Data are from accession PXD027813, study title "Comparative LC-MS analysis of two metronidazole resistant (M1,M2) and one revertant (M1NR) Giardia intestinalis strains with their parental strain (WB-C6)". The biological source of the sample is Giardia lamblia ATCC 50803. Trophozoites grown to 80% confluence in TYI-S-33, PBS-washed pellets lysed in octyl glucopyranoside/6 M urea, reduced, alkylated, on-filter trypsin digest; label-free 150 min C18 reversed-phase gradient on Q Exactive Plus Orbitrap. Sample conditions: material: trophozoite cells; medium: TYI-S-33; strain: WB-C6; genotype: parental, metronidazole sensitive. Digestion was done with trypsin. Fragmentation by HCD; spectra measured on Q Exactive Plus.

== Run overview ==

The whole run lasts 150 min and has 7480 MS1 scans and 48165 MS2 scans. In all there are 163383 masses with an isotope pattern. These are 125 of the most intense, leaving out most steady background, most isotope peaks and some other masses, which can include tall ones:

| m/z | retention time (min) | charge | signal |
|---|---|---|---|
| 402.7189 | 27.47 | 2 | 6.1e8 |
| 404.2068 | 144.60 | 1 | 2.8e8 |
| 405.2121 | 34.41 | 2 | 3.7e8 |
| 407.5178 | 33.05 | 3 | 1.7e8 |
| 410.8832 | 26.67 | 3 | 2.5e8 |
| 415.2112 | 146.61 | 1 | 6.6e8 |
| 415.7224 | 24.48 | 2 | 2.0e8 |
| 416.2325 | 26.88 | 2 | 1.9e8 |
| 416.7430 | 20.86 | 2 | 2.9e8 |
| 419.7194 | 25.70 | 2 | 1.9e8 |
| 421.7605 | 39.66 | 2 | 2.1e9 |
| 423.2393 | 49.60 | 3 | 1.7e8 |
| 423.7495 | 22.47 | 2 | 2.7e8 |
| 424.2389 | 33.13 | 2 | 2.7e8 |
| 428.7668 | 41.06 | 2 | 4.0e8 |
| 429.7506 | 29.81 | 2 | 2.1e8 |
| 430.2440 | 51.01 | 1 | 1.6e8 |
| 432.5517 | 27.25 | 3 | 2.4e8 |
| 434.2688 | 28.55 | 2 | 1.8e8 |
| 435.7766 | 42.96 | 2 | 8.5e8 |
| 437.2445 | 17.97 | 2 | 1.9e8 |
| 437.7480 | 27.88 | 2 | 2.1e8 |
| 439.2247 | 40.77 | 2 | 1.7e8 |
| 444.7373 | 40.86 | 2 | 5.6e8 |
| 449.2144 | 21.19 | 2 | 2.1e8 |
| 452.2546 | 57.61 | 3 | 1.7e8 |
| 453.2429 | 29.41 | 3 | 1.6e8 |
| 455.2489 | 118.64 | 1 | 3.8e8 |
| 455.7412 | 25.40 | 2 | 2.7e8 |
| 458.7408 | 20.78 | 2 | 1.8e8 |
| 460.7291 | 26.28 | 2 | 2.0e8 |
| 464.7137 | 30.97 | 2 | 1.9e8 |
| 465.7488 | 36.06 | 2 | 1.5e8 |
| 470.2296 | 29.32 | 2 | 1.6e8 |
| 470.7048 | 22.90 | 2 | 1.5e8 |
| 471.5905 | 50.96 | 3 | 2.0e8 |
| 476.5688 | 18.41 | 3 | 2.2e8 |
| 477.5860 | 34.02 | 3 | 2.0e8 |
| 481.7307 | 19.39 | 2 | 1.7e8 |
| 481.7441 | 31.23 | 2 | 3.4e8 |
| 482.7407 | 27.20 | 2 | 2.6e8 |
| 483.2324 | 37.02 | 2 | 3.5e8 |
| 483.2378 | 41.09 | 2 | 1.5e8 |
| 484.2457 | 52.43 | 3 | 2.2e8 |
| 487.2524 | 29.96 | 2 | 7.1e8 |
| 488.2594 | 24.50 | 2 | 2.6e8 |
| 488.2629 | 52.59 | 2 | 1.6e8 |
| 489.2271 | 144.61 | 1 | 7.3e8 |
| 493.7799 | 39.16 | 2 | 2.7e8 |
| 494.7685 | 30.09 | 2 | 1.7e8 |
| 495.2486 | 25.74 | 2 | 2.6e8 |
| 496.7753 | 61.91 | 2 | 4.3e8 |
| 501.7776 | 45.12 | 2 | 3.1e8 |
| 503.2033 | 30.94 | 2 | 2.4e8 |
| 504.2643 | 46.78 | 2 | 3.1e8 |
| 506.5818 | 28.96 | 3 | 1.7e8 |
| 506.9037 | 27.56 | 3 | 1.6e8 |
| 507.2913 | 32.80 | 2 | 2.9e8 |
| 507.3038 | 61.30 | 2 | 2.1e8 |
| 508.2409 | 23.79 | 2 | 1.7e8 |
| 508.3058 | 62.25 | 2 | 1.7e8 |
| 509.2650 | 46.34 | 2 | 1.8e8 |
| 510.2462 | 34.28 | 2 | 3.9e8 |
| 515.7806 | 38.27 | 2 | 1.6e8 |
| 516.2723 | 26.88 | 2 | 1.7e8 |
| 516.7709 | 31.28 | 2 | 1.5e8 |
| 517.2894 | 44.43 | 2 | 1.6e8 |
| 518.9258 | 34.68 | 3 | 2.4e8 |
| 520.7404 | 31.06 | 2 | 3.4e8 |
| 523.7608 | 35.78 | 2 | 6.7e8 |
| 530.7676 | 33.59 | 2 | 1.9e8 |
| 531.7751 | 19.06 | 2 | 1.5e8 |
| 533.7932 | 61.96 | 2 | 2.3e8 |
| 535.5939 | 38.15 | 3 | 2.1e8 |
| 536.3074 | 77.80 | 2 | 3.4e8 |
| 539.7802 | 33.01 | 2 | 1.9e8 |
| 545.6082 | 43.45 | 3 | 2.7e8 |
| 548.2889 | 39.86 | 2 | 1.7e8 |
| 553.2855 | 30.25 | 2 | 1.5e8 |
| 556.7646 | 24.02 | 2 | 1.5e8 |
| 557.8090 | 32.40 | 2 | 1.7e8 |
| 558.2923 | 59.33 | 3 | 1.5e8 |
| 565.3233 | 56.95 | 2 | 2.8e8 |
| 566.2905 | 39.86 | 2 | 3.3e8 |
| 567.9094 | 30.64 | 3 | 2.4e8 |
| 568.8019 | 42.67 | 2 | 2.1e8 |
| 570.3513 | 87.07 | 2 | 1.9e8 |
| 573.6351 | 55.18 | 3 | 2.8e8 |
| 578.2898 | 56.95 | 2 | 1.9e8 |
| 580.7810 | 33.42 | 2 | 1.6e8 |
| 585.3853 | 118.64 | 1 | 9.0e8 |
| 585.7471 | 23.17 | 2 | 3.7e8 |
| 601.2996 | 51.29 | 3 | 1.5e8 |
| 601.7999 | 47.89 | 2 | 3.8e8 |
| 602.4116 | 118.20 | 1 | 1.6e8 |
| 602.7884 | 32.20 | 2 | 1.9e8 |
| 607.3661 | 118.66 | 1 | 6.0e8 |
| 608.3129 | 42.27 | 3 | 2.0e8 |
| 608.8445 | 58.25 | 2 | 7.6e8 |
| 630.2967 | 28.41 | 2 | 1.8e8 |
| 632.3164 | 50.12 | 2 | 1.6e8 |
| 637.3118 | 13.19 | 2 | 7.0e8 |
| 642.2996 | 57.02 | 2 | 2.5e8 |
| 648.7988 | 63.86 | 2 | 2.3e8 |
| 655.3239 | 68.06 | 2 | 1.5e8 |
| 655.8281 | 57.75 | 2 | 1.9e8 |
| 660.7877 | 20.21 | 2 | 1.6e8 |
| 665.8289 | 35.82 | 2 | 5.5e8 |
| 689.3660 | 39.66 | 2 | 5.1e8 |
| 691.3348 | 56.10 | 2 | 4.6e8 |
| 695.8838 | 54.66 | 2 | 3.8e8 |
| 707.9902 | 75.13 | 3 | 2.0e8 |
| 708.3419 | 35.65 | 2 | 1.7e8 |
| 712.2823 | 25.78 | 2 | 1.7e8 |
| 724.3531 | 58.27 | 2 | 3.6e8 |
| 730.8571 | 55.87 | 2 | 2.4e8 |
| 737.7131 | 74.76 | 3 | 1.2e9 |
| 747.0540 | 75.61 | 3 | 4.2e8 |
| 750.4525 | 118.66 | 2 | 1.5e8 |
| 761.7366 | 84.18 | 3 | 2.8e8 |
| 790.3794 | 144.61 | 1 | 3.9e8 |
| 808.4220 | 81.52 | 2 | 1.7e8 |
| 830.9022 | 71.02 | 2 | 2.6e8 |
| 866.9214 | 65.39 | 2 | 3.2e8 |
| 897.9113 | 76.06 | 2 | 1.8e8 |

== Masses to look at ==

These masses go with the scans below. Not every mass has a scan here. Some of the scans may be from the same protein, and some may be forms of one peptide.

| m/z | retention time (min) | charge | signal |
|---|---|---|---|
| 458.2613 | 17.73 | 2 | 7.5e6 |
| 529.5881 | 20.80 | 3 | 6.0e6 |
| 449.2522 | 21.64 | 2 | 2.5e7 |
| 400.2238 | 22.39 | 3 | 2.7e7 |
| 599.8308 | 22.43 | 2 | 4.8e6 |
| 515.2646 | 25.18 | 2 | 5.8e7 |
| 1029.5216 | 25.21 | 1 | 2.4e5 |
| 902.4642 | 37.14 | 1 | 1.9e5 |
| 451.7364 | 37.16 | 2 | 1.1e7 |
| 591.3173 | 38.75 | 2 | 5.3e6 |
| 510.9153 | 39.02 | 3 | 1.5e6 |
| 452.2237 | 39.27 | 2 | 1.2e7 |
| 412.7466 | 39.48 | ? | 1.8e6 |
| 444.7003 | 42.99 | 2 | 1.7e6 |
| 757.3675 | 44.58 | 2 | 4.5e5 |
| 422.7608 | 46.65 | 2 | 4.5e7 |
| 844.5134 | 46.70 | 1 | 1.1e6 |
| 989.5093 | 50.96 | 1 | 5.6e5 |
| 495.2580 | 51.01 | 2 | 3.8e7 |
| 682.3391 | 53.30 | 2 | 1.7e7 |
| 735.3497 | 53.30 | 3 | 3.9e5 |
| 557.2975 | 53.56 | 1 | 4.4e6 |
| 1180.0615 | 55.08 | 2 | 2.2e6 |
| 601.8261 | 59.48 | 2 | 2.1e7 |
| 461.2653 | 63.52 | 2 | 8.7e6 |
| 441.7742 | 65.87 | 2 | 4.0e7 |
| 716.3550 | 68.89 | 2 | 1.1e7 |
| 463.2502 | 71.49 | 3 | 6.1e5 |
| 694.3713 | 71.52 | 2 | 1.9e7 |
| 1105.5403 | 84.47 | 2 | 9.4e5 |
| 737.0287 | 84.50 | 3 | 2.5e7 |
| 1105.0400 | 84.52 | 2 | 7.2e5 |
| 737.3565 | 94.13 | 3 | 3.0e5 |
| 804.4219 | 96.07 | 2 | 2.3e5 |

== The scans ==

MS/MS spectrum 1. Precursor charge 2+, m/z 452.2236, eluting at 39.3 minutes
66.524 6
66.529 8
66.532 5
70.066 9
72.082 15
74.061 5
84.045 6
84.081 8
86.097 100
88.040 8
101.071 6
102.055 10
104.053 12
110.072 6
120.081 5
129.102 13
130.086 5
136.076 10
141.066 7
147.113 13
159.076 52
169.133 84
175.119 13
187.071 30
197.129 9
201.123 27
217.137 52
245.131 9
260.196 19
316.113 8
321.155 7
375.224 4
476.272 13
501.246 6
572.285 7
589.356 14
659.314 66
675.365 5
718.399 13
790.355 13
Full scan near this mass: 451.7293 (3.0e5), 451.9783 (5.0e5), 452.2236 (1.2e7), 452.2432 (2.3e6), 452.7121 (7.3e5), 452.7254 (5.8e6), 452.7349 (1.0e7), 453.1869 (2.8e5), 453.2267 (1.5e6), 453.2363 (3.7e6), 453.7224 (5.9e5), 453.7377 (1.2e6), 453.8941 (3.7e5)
Possible sequences:
1. LMSAYYR, almost certain
Source protein: Dynamin (GL50803_0014373, E2RU04)
Ion assignments: 175.12: y1, 501.25: y3, 572.29: y4, 659.31: y5, 790.36: y6, 245.13: b2, 321.16: y2-NH3, 217.14: a2, 141.07: int(SA-H2O), 159.08: int(SA), 86.10: Imm-L/I, 104.05: Imm-M, 136.08: Imm-Y
Likely also present: DAEITDLK, charge 2, m/z 452.74; its peaks: 147.11: y1, 187.07: b2, 260.20: y2, 316.11: b3, 375.22: y3, 476.27: y4, 589.36: y5, 718.40: y6

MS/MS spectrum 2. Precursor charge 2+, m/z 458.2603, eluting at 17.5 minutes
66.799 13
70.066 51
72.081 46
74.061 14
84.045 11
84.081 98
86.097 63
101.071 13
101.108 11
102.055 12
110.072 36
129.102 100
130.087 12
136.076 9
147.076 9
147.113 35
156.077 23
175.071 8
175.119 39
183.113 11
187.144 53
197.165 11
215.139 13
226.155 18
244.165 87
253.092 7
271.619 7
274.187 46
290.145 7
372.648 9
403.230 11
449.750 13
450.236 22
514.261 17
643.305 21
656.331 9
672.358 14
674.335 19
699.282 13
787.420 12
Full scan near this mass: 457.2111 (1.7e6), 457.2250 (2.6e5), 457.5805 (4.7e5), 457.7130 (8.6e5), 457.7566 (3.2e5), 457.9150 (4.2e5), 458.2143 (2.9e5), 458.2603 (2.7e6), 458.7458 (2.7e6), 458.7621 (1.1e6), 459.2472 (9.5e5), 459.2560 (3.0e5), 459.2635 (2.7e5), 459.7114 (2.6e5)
Possible sequences:
1. KIEDSVPK, almost certain
Source protein: Dynamin (GL50803_0014373, E2RU04)
Ion assignments: 147.11: y1, 244.17: y2, 674.34: y6, 787.42: y7, 672.36: b6, 129.10: y1-H2O, 130.09: y1-NH3, 226.16: y2-H2O, 656.33: y6-H2O, 101.11: a1, 449.75: precursor-NH3++, 70.07: Imm-P, 72.08: Imm-V, 84.05: Imm-E-H2O, 84.08: Imm-K-NH3, 86.10: Imm-L/I, 102.06: Imm-E

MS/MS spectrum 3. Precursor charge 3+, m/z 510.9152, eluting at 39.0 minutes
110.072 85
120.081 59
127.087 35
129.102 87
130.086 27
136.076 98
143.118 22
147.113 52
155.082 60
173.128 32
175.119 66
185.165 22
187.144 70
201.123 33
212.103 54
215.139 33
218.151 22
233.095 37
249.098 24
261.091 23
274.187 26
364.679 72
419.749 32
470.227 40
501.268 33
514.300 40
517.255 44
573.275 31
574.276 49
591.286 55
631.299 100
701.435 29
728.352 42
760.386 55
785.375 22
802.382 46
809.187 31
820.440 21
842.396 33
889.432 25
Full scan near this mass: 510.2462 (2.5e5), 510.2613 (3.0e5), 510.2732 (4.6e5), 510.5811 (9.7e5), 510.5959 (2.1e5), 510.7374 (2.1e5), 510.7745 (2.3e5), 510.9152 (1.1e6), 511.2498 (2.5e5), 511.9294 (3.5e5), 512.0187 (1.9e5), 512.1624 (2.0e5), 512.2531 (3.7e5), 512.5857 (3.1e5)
Possible sequences:
1. GPGGPPGAPGGPGGPMNR via the M+1 peak, almost certain
Source protein: Dynamin (GL50803_0014373, E2RU04)
Ion assignments: 175.12: y1, 517.26: y4, 574.28: y5, 631.30: y6, 728.35: y7, 364.68: y7++, 785.38: y8, 842.40: y9, 470.23: y10++, 155.08: b2, 212.10: b3, 591.29: b8, 802.38: b11, 573.28: b8-H2O, 127.09: a2

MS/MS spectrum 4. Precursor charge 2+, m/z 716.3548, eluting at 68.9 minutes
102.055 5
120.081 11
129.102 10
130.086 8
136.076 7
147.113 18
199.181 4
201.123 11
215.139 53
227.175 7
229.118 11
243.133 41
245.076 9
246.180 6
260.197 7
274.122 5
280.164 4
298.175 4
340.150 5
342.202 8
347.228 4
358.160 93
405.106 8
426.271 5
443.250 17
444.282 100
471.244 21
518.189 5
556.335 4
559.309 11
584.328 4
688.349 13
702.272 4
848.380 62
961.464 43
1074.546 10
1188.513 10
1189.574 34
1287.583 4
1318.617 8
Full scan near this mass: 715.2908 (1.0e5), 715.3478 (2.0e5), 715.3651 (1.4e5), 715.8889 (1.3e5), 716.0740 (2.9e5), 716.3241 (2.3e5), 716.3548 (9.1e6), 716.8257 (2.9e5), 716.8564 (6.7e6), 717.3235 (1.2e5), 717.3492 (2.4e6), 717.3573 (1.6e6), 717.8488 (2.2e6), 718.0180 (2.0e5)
Possible sequences:
1. IEDLLC(+57.02)EDPSIK, almost certain
Source protein: Dynamin (GL50803_0014373, E2RU04)
Ion assignments: 147.11: y1, 260.20: y2, 347.23: y3, 444.28: y4, 559.31: y5, 688.35: y6, 848.38: y7, 961.46: y8, 1074.55: y9, 1189.57: y10, 1318.62: y11, 243.13: b2, 358.16: b3, 471.24: b4, 584.33: b5, 129.10: y1-H2O, 130.09: y1-NH3, 426.27: y4-H2O, 340.15: b3-H2O, 215.14: a2, 443.25: a4, 556.34: a5, 199.18: int(LL-CO), 201.12: int(SI), 227.18: int(LL), 229.12: int(DL), 245.08: int(ED), 274.12: int(LC(+57.02)), 280.16: int(PSI-H2O), 298.18: int(PSI), 342.20: int(DLL), 405.11: int(C(+57.02)ED), 518.19: int(LC(+57.02)ED), 102.06: Imm-E

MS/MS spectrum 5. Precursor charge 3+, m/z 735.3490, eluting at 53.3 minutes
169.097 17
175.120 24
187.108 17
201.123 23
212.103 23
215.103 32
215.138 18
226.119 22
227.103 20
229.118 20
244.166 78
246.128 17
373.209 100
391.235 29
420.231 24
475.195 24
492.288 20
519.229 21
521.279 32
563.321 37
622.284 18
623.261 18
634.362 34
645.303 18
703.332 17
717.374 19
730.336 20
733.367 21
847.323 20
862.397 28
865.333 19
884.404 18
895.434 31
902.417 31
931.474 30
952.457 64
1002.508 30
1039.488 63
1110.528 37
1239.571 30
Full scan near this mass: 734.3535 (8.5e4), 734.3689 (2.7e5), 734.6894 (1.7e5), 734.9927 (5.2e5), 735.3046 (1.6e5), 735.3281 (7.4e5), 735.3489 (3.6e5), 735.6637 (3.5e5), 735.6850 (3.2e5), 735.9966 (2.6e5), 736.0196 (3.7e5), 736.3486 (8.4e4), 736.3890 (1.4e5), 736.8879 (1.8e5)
Possible sequences: no peptide assigned

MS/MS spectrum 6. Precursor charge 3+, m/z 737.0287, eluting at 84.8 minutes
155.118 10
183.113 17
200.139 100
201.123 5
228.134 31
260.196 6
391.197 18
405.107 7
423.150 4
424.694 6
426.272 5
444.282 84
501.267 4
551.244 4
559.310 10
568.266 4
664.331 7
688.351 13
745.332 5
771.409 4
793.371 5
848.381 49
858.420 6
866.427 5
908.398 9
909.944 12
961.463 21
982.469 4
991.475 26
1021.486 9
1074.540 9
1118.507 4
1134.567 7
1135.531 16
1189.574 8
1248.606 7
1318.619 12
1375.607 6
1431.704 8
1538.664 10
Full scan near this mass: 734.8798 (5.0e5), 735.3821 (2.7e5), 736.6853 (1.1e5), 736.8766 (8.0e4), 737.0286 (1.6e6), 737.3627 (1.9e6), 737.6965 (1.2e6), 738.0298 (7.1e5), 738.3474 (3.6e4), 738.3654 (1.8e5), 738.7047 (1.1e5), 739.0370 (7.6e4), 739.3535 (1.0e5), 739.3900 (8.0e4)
Compared with scan 4, the neutral mass is about 777.37 Da heavier. Recurring here: that scan's y4, y5, y6, y7, y8, y9, y10 and y11. Shifted by that mass: that scan's b3 to 1135.53 (b10 here), b4 to 1248.61 (b11 here).
Possible sequences:
1. NLYSGDKIEDLLC(+57.02)EDPSIK, almost certain
Source protein: Dynamin (GL50803_0014373, E2RU04)
Ion assignments: 260.20: y2, 444.28: y4, 559.31: y5, 688.35: y6, 848.38: y7, 424.69: y7++, 961.46: y8, 1074.54: y9, 1189.57: y10, 1318.62: y11, 1431.70: y12, 866.43: y15++, 909.94: y16++, 991.48: y17++, 228.13: b2, 391.20: b3, 1135.53: b10, 568.27: b10++, 1248.61: b11, 426.27: y4-H2O, 982.47: y17-H2O++, 1118.51: b10-NH3, 200.14: a2, 183.11: int(SI-H2O), 201.12: int(SI), 405.11: int(C(+57.02)ED), 423.15: int(YSGD)

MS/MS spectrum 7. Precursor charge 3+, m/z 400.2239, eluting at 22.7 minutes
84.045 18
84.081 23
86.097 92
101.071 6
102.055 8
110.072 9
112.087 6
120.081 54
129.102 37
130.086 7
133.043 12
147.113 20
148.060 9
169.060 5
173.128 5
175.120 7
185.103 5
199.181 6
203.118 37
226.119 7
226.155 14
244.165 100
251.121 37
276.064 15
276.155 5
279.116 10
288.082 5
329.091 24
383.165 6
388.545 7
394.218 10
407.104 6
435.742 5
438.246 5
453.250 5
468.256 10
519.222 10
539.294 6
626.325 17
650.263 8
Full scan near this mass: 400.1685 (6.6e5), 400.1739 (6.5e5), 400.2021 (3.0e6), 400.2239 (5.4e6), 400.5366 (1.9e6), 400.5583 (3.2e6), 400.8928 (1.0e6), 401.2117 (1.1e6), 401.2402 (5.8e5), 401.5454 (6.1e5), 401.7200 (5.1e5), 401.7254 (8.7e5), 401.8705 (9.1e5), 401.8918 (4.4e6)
Possible sequences:
1. QSLRPNLNKE, highly likely
Source protein: 60S ribosomal protein L29 (GL50803_0014457, A8BYY2)
Ion assignments: 148.06: y1, 276.16: y2, 435.74: y7++, 468.26: b4-NH3, 453.25: b8-H2O++, 101.07: a1, 394.22: precursor-H2O+++, 84.05: Imm-E-H2O, 84.08: Imm-K-NH3, 86.10: Imm-L/I, 102.06: Imm-E, 112.09: Imm-R-NH3

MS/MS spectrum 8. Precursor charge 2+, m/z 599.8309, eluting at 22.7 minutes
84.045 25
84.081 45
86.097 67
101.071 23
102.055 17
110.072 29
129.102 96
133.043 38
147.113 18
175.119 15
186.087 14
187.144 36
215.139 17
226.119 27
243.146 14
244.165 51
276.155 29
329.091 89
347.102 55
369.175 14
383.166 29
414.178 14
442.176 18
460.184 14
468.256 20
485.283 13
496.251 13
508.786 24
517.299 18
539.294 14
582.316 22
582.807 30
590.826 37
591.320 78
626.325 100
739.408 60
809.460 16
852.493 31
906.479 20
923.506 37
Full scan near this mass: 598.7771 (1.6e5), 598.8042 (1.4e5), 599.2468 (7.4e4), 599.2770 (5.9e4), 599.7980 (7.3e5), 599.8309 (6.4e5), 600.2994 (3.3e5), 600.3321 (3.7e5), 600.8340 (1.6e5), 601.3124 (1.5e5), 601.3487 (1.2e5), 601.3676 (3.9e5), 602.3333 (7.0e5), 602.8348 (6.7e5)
Possible sequences:
1. QSLRPNLNKE, highly likely
Source protein: 60S ribosomal protein L29 (GL50803_0014457, A8BYY2)
Ion assignments: 276.16: y2, 485.28: b4, 809.46: b7, 923.51: b8, 468.26: b4-NH3, 906.48: b8-NH3, 517.30: b9-H2O++, 101.07: a1, 590.83: precursor-H2O++, 591.32: precursor-NH3++, 84.05: Imm-E-H2O, 84.08: Imm-K-NH3, 86.10: Imm-L/I, 102.06: Imm-E

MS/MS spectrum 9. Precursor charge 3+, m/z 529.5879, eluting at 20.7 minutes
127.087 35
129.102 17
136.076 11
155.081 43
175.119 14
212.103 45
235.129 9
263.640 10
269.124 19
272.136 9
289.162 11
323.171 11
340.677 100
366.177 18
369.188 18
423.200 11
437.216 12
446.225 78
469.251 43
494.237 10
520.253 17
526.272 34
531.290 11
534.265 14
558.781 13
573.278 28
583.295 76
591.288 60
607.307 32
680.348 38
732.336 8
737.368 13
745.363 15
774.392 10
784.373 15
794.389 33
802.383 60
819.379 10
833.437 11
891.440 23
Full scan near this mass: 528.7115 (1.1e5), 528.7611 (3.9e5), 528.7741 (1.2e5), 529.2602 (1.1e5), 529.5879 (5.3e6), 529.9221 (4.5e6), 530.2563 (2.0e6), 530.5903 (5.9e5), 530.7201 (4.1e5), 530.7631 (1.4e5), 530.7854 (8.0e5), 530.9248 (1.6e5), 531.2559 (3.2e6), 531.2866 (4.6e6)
Possible sequences: unassigned

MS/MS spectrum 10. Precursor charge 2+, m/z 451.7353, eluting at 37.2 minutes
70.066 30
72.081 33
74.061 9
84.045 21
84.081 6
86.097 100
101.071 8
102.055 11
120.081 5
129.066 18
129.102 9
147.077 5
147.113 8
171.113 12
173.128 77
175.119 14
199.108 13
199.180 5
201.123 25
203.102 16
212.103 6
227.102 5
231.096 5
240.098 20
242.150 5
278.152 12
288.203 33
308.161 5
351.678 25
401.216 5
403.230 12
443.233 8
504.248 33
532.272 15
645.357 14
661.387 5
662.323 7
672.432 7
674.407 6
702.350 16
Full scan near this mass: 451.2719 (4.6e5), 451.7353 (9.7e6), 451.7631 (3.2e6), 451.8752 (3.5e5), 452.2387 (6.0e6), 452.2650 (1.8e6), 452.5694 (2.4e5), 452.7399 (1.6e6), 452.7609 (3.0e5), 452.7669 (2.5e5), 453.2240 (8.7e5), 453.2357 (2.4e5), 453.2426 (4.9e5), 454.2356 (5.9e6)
Possible sequences:
1. SIPTPEMK, highly likely
Source protein: Dynamin (GL50803_0014373, E2RU04)
Ion assignments: 147.11: y1, 278.15: y2, 504.25: y4, 702.35: y6, 351.68: y6++, 201.12: b2, 129.10: y1-H2O, 173.13: a2, 171.11: int(PT-CO), 199.11: int(PT), 227.10: int(PE), 70.07: Imm-P, 74.06: Imm-T, 84.05: Imm-E-H2O, 84.08: Imm-K-NH3, 86.10: Imm-L/I, 102.06: Imm-E

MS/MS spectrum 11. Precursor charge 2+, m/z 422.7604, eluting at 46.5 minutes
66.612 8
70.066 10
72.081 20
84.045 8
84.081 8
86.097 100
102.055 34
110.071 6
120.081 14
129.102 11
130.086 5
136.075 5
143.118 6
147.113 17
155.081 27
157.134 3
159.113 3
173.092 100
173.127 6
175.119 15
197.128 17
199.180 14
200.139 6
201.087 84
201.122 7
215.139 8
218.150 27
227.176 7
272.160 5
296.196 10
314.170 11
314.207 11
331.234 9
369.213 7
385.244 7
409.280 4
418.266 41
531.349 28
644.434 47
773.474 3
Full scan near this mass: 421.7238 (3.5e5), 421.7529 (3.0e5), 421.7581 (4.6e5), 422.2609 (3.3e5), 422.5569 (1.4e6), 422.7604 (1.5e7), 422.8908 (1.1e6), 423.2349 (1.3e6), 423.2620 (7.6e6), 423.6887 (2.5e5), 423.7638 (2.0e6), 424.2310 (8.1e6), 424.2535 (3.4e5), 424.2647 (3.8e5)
Possible sequences:
1. AELISIAK, almost certain
Source protein: Dynamin (GL50803_0014373, E2RU04)
Ion assignments: 147.11: y1, 218.15: y2, 331.23: y3, 418.27: y4, 531.35: y5, 644.43: y6, 773.47: y7, 201.09: b2, 314.17: b3, 129.10: y1-H2O, 130.09: y1-NH3, 200.14: y2-H2O, 201.12: y2-NH3, 314.21: y3-NH3, 173.09: a2, 199.18: int(LI-CO), 227.18: int(LI), 272.16: int(SIA), 385.24: int(ISIA), 84.05: Imm-E-H2O, 84.08: Imm-K-NH3, 86.10: Imm-L/I, 102.06: Imm-E

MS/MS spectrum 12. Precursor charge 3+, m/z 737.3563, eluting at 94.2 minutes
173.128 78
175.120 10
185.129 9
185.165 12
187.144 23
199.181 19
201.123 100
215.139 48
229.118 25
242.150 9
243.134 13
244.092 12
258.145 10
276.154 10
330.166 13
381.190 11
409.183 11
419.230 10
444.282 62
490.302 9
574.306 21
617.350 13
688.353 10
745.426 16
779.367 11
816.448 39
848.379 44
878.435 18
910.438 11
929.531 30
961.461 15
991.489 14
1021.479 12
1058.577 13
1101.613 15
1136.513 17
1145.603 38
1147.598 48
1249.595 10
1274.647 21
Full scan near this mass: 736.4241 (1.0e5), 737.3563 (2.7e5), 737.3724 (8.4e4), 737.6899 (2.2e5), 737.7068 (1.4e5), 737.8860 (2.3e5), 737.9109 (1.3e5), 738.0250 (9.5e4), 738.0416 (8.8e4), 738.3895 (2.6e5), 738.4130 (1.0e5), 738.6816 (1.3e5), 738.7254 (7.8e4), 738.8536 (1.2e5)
Compared with scan 6, this peptide measures about 0.98 Da heavier. The peaks in common include scan 6's y4, y6, y7, y8 and y17++. Moved by the same mass: that scan's b2 to 229.12, b10 to 1136.51, b11 to 1249.60.
Possible sequences:
1. N(+0.98)LYSGDKIEDLLC(+57.02)EDPSIK, highly likely
Source protein: Dynamin (GL50803_0014373, E2RU04)
Ion assignments: 444.28: y4, 688.35: y6, 848.38: y7, 961.46: y8, 991.49: y17++, 229.12: b2, 779.37: b7, 1021.48: b9, 1136.51: b10, 1249.60: b11, 201.12: a2

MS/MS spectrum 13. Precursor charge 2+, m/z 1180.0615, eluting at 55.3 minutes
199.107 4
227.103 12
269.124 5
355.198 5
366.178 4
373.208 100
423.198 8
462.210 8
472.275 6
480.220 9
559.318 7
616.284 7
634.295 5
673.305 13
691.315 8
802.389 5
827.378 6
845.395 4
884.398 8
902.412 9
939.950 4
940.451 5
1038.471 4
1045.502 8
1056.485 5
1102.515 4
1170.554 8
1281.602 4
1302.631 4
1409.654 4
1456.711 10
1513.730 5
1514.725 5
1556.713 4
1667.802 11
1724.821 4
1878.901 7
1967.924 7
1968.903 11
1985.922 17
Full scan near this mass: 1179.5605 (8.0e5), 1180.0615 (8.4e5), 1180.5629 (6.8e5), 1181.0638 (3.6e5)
Possible sequences:
1. GPGGPGGPGGPGGPGPQQFNESVPEK via the M+1 peak, almost certain
Source protein: Dynamin (GL50803_0014373, E2RU04)
Ion assignments: 373.21: y3, 472.28: y4, 802.39: y7, 1302.63: y11, 1456.71: y13, 1513.73: y14, 1667.80: y16, 1724.82: y17, 1878.90: y19, 939.95: y19++, 1045.50: y22++, 1102.52: y24++, 269.12: b4, 366.18: b5, 423.20: b6, 480.22: b7, 634.30: b9, 691.32: b10, 845.40: b12, 902.41: b13, 1056.49: b15, 1281.60: b17, 1409.65: b18, 1556.71: b19, 1985.92: b23, 355.20: y3-H2O, 462.21: b7-H2O, 616.28: b9-H2O, 673.31: b10-H2O, 827.38: b12-H2O, 884.40: b13-H2O, 1038.47: b15-H2O, 1170.55: precursor-H2O++, 199.11: int(PE-CO), 227.10: int(PE), 940.45: y19++ isotope, 1514.73: y14 isotope

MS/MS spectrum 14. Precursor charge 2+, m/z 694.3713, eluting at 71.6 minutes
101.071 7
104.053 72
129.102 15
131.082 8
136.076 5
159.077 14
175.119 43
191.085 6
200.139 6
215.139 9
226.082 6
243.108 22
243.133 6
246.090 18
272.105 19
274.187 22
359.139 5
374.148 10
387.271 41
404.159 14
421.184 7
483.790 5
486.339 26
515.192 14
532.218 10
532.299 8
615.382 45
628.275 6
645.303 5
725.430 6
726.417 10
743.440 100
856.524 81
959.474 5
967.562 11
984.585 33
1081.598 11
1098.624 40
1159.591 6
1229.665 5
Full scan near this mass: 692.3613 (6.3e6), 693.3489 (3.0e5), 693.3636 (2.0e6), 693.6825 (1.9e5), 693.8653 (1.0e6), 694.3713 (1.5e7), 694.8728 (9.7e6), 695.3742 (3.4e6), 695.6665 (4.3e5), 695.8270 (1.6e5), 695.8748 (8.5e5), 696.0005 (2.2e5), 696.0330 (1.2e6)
Possible sequences:
1. ASMNQLQEVLVR, almost certain
Source protein: Dynamin (GL50803_0014373, E2RU04)
Ion assignments: 175.12: y1, 274.19: y2, 387.27: y3, 486.34: y4, 615.38: y5, 743.44: y6, 856.52: y7, 984.59: y8, 1098.62: y9, 1229.67: y10, 159.08: b2, 404.16: b4, 532.22: b5, 645.30: b6, 725.43: y6-H2O, 726.42: y6-NH3, 967.56: y8-NH3, 483.79: y8-H2O++, 1081.60: y9-NH3, 272.11: b3-H2O, 515.19: b5-NH3, 628.28: b6-NH3, 131.08: a2, 243.11: int(NQ), 246.09: int(MN), 374.15: int(MNQ), 101.07: Imm-Q, 104.05: Imm-M

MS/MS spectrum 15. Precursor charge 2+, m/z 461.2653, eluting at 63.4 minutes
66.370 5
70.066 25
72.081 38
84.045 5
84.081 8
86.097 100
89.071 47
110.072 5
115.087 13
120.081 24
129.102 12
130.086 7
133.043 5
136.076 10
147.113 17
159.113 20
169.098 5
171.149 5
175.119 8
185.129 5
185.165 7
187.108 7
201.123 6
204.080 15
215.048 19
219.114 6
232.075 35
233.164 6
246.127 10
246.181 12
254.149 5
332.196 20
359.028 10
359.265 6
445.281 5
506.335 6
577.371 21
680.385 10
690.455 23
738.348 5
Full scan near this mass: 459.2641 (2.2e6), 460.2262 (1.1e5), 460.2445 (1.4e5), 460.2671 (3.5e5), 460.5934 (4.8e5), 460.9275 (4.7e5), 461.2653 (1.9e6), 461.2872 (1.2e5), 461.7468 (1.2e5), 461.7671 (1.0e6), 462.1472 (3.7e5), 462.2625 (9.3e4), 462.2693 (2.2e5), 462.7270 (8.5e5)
Possible sequences:
1. AC(+57.02)IAFLVK, almost certain
Source protein: Dynamin (GL50803_0014373, E2RU04)
Ion assignments: 147.11: y1, 246.18: y2, 359.27: y3, 506.34: y4, 577.37: y5, 690.46: y6, 232.08: b2, 129.10: y1-H2O, 130.09: y1-NH3, 204.08: a2, 185.13: int(IA), 219.11: int(AF), 332.20: int(IAF), 445.28: int(IAFL), 72.08: Imm-V, 84.08: Imm-K-NH3, 86.10: Imm-L/I, 120.08: Imm-F, 133.04: Imm-C(cam)

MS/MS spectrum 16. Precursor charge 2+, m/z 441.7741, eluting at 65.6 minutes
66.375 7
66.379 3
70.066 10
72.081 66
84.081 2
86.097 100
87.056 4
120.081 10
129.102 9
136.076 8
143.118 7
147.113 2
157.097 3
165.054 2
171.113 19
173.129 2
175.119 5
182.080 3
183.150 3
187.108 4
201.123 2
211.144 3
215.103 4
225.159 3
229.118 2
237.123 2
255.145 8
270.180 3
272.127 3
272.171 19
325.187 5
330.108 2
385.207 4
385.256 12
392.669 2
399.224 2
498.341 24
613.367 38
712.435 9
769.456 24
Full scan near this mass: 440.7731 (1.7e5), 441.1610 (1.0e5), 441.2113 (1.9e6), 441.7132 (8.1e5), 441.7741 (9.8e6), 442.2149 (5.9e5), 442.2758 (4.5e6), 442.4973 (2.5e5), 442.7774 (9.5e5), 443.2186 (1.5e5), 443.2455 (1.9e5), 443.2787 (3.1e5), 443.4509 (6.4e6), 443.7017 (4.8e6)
Possible sequences:
1. LGVDLIPR, almost certain
Source protein: Dynamin (GL50803_0014373, E2RU04)
Ion assignments: 175.12: y1, 272.17: y2, 385.26: y3, 498.34: y4, 613.37: y5, 712.44: y6, 769.46: y7, 171.11: b2, 270.18: b3, 385.21: b4, 255.15: y2-NH3, 143.12: a2, 129.10: int(GV-CO), 157.10: int(GV), 183.15: int(IP-CO), 187.11: int(VD-CO), 201.12: int(DL-CO), 211.14: int(IP), 215.10: int(VD), 229.12: int(DL), 70.07: Imm-P, 72.08: Imm-V, 86.10: Imm-L/I

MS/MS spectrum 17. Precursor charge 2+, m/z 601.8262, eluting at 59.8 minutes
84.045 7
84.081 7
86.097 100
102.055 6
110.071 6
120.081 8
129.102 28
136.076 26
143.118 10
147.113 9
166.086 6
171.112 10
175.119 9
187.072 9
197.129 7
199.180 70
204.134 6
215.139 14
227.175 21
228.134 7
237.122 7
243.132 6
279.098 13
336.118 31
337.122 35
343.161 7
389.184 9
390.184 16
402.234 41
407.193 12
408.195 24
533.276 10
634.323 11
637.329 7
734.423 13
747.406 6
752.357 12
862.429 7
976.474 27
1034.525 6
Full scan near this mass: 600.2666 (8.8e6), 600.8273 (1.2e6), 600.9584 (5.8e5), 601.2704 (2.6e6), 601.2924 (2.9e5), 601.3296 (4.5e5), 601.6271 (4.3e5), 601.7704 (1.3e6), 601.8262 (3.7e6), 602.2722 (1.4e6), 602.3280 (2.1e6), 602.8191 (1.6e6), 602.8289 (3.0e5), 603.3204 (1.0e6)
Possible sequences:
1. LINDLTMPTGK, almost certain
Source protein: Dynamin (GL50803_0014373, E2RU04)
Ion assignments: 147.11: y1, 204.13: y2, 402.23: y4, 533.28: y5, 634.32: y6, 747.41: y7, 862.43: y8, 976.47: y9, 227.18: b2, 129.10: y1-H2O, 199.18: a2, 197.13: int(LT-H2O), 215.14: int(LT), 228.13: int(IN), 343.16: int(IND), 84.08: Imm-K-NH3, 86.10: Imm-L/I

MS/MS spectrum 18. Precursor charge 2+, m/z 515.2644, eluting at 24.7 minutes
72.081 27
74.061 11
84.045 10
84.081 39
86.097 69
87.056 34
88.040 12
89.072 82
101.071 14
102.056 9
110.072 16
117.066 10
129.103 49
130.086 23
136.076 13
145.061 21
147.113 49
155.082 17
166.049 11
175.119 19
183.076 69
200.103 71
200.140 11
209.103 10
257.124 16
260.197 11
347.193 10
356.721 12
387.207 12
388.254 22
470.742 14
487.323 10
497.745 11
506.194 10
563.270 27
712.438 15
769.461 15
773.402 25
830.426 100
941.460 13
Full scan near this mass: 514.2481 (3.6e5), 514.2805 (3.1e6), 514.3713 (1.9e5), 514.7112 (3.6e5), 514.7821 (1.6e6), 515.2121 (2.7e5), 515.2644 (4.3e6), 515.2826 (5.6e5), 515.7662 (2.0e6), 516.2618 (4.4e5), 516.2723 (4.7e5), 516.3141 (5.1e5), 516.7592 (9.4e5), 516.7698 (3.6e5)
Possible sequences:
1. AQGPLSEAEK, almost certain
Source protein: Dynamin (GL50803_0014373, E2RU04)
Ion assignments: 147.11: y1, 347.19: y3, 563.27: y5, 773.40: y7, 387.21: y7++, 830.43: y8, 200.10: b2, 257.12: b3, 129.10: y1-H2O, 130.09: y1-NH3, 941.46: y9-NH3, 470.74: y9-H2O++, 183.08: b2-NH3, 155.08: int(GP), 84.05: Imm-E-H2O, 84.08: Imm-K-NH3, 86.10: Imm-L/I, 101.07: Imm-Q, 102.06: Imm-E

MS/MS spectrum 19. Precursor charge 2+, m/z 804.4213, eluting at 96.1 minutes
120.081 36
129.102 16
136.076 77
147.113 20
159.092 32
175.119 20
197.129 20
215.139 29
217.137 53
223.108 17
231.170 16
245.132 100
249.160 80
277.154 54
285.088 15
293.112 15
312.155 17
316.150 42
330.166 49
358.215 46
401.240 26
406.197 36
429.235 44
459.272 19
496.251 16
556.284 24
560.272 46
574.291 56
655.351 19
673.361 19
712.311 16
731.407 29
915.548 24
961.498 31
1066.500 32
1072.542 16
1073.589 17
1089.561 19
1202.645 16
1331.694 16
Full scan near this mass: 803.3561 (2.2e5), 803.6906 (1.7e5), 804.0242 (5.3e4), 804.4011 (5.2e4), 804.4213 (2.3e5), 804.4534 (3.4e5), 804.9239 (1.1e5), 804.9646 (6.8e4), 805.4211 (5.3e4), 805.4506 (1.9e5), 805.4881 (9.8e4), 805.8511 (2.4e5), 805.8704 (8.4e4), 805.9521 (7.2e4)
Possible sequences:
1. LYELQC(+57.02)DVLDIVK, almost certain
Source protein: Nucleoporin NSP1-like C-terminal domain-containing protein (GL50803_007552, A0A644FAW5)
Ion assignments: 147.11: y1, 401.24: y7++, 961.50: y8, 1089.56: y9, 1202.65: y10, 1331.69: y11, 277.15: b2, 406.20: b3, 129.10: y1-H2O, 1072.54: y9-NH3, 249.16: a2, 136.08: Imm-Y

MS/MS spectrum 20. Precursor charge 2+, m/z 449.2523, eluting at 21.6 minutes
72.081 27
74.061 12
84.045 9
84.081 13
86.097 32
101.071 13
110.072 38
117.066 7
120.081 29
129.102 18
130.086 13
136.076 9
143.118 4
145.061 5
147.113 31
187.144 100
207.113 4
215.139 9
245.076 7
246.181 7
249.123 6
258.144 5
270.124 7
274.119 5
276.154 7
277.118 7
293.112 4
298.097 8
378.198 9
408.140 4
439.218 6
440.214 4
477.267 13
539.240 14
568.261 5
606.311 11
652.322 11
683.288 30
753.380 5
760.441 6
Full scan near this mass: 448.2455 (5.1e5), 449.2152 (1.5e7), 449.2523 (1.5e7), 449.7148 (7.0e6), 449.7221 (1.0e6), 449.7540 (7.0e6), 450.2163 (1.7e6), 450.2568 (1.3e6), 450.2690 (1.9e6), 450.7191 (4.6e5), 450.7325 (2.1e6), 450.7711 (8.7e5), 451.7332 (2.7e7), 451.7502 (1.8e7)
Possible sequences:
1. HC(+57.02)LQLVK, almost certain
Source protein: Dynamin (GL50803_0014373, E2RU04)
Ion assignments: 147.11: y1, 246.18: y2, 760.44: y6, 298.10: b2, 539.24: b4, 270.12: b4++, 652.32: b5, 129.10: y1-H2O, 130.09: y1-NH3, 72.08: Imm-V, 84.05: Imm-Q-NH3, 84.08: Imm-K-NH3, 86.10: Imm-L/I, 101.07: Imm-Q, 110.07: Imm-H

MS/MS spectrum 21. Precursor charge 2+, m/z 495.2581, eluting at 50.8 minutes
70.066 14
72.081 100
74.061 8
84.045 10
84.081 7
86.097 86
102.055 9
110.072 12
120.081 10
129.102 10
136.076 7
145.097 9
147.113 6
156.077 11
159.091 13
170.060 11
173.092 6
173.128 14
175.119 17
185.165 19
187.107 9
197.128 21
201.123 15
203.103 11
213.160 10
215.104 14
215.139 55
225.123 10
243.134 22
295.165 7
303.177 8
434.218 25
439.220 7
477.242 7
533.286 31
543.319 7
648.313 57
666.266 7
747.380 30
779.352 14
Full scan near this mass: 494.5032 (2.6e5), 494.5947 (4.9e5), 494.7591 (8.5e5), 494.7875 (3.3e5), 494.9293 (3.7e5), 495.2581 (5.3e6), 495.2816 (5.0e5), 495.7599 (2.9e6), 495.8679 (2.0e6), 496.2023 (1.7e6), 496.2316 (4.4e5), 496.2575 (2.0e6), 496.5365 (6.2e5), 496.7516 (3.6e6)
Possible sequences:
1. ELVDVMQR, almost certain
Source protein: Dynamin (GL50803_0014373, E2RU04)
Ion assignments: 175.12: y1, 303.18: y2, 434.22: y3, 533.29: y4, 648.31: y5, 747.38: y6, 243.13: b2, 225.12: b2-H2O, 439.22: b4-H2O, 102.06: a1, 215.14: a2, 185.17: int(LV-CO), 187.11: int(VD-CO), 213.16: int(LV), 215.10: int(VD), 72.08: Imm-V, 84.05: Imm-E-H2O, 86.10: Imm-L/I

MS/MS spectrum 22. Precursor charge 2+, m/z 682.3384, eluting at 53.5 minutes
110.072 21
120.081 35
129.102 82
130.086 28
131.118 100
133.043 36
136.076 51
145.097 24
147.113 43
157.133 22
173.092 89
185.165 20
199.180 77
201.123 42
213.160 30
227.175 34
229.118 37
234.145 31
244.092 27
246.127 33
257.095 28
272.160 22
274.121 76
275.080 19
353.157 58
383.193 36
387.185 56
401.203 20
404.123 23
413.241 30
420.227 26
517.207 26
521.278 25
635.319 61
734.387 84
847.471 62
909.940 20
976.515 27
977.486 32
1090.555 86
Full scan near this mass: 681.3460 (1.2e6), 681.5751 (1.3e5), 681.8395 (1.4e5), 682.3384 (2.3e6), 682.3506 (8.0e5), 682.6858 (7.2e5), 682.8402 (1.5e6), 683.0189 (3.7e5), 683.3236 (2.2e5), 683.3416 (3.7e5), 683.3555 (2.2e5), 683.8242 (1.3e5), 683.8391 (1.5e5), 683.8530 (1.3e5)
Possible sequences:
1. LC(+57.02)NELVNTC(+57.02)IK, almost certain
Source protein: Dynamin (GL50803_0014373, E2RU04)
Ion assignments: 147.11: y1, 420.23: y3, 521.28: y4, 635.32: y5, 734.39: y6, 847.47: y7, 976.52: y8, 1090.56: y9, 274.12: b2, 517.21: b4, 129.10: y1-H2O, 130.09: y1-NH3, 246.13: a2, 404.12: int(C(+57.02)NE), 133.04: Imm-C(cam)

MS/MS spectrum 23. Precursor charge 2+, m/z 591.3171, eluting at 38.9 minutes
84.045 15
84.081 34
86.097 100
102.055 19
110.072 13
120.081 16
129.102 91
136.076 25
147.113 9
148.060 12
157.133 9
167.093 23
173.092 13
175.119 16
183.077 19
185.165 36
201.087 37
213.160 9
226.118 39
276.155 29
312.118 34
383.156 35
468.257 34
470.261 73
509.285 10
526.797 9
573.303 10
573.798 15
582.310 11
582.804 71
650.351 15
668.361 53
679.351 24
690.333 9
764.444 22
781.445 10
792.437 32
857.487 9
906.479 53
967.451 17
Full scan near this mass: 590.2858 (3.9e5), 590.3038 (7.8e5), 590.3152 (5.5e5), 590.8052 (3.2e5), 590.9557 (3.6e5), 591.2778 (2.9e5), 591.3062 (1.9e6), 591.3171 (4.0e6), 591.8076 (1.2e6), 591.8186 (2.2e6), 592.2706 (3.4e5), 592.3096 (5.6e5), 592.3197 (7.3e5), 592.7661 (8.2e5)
Against scan 8, this peptide measures about 17.03 Da lighter. The peaks in common include that scan's y2. Moved by the same mass: scan 8's b4 to 468.26, b7 to 792.44, b8 to 906.48.
Possible sequences:
1. (-17.03)-QSLRPNLNKE, almost certain
Source protein: 60S ribosomal protein L29 (GL50803_0014457, A8BYY2)
Ion assignments: 148.06: y1, 276.16: y2, 468.26: b4, 679.35: b6, 792.44: b7, 906.48: b8, 526.80: y9-H2O++, 84.05: a1, 764.44: a7, 582.31: precursor-H2O++, 582.80: precursor-NH3++, 84.08: Imm-K-NH3, 86.10: Imm-L/I, 102.06: Imm-E

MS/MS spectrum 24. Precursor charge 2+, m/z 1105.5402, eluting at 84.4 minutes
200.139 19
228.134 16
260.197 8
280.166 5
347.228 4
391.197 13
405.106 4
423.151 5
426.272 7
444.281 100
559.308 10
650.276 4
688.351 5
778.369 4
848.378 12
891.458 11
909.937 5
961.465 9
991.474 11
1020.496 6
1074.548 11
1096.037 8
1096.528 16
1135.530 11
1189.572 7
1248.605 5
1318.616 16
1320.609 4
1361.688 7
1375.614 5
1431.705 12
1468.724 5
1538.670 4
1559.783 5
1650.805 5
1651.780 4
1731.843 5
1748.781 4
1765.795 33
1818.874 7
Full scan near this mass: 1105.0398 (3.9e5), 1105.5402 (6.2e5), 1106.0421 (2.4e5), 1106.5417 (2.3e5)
Possible sequences:
1. NLYSGDKIEDLLC(+57.02)EDPSIK via the M+1 peak, almost certain
Source protein: Dynamin (GL50803_0014373, E2RU04)
Ion assignments: 260.20: y2, 347.23: y3, 444.28: y4, 559.31: y5, 688.35: y6, 848.38: y7, 961.47: y8, 1074.55: y9, 1189.57: y10, 1318.62: y11, 1431.71: y12, 1559.78: y13, 1731.84: y15, 1818.87: y16, 909.94: y16++, 991.47: y17++, 228.13: b2, 391.20: b3, 650.28: b6, 778.37: b7, 891.46: b8, 1020.50: b9, 1135.53: b10, 1248.61: b11, 1361.69: b12, 1765.80: b15, 426.27: y4-H2O, 200.14: a2, 1096.04: precursor-H2O++, 1096.53: precursor-NH3++, 405.11: int(C(+57.02)ED), 423.15: int(YSGD)

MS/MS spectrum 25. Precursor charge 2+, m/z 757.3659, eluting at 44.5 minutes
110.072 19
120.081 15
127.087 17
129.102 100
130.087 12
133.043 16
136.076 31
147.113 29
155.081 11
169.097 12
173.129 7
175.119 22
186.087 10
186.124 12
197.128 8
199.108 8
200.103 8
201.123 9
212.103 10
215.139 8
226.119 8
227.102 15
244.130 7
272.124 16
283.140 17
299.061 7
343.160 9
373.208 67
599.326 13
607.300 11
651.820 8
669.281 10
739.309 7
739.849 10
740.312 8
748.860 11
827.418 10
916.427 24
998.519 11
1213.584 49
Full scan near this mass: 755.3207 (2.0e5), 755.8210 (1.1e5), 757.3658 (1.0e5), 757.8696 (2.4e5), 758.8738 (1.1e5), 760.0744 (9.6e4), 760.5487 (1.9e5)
Possible sequences:
1. GPGPQQFNESVPEK, about even
Source protein: Dynamin (GL50803_0014373, E2RU04), if the peptide is right
Ion assignments: 147.11: y1, 373.21: y3, 651.82: y11++, 155.08: b2, 212.10: b3, 129.10: y1-H2O, 130.09: y1-NH3, 127.09: a2, 748.86: precursor-NH3++, 283.14: int(GPQ), 120.08: Imm-F

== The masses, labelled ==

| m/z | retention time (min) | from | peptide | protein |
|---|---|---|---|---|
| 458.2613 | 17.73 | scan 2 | KIEDSVPK | Dynamin (E2RU04) |
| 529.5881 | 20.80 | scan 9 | no label | - |
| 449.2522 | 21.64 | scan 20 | HC(+57.02)LQLVK | Dynamin (E2RU04) |
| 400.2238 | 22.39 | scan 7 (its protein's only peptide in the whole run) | QSLRPNLNKE | 60S ribosomal protein L29 (A8BYY2) (rests on one peptide) |
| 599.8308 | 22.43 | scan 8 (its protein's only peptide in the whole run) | QSLRPNLNKE | 60S ribosomal protein L29 (A8BYY2) (rests on one peptide) |
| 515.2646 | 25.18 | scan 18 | AQGPLSEAEK | Dynamin (E2RU04) |
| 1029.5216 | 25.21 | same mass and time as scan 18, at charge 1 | AQGPLSEAEK | Dynamin (E2RU04) |
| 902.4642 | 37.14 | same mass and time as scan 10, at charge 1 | SIPTPEMK | Dynamin (E2RU04) |
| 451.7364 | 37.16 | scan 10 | SIPTPEMK | Dynamin (E2RU04) |
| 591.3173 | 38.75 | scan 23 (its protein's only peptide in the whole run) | (-17.03)-QSLRPNLNKE | 60S ribosomal protein L29 (A8BYY2) (rests on one peptide) |
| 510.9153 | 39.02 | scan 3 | GPGGPPGAPGGPGGPMNR via the M+1 peak | Dynamin (E2RU04) |
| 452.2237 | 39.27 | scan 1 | LMSAYYR | Dynamin (E2RU04) |
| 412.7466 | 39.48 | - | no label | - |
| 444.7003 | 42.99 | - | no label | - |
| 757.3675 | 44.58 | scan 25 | GPGPQQFNESVPEK (uncertain) | Dynamin (E2RU04), if the peptide is right |
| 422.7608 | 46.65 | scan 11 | AELISIAK | Dynamin (E2RU04) |
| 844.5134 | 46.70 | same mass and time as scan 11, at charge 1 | AELISIAK | Dynamin (E2RU04) |
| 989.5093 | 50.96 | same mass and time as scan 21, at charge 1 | ELVDVMQR | Dynamin (E2RU04) |
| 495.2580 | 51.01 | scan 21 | ELVDVMQR | Dynamin (E2RU04) |
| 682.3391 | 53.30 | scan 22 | LC(+57.02)NELVNTC(+57.02)IK | Dynamin (E2RU04) |
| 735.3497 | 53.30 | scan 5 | no label | - |
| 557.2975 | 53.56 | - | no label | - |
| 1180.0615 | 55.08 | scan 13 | GPGGPGGPGGPGGPGPQQFNESVPEK via the M+1 peak | Dynamin (E2RU04) |
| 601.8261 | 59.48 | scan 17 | LINDLTMPTGK | Dynamin (E2RU04) |
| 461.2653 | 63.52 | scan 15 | AC(+57.02)IAFLVK | Dynamin (E2RU04) |
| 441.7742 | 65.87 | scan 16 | LGVDLIPR | Dynamin (E2RU04) |
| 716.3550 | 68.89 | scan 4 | IEDLLC(+57.02)EDPSIK | Dynamin (E2RU04) |
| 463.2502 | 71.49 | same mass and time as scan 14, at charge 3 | ASMNQLQEVLVR | Dynamin (E2RU04) |
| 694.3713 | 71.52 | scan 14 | ASMNQLQEVLVR | Dynamin (E2RU04) |
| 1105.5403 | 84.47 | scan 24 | NLYSGDKIEDLLC(+57.02)EDPSIK via the M+1 peak | Dynamin (E2RU04) |
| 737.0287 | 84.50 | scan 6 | NLYSGDKIEDLLC(+57.02)EDPSIK | Dynamin (E2RU04) |
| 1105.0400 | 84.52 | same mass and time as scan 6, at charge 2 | NLYSGDKIEDLLC(+57.02)EDPSIK | Dynamin (E2RU04) |
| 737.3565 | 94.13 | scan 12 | N(+0.98)LYSGDKIEDLLC(+57.02)EDPSIK | Dynamin (E2RU04) |
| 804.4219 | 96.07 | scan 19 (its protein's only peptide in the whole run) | LYELQC(+57.02)DVLDIVK | Nucleoporin NSP1-like C-terminal domain-containing protein (A0A644FAW5) (rests on one peptide) |

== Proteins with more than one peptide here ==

- Scans 1, 2, 3, 4, 6, 10, 11, 12, 13, 14, 15, 16, 17, 18, 20, 21, 22 and 24: 16 peptides of Dynamin (GL50803_0014373, E2RU04). These scans cover residues 439-461, 466-487, 575-618, 621-645, 650-696 and 704-711 of its 732 residues. Scan 25 may belong here too.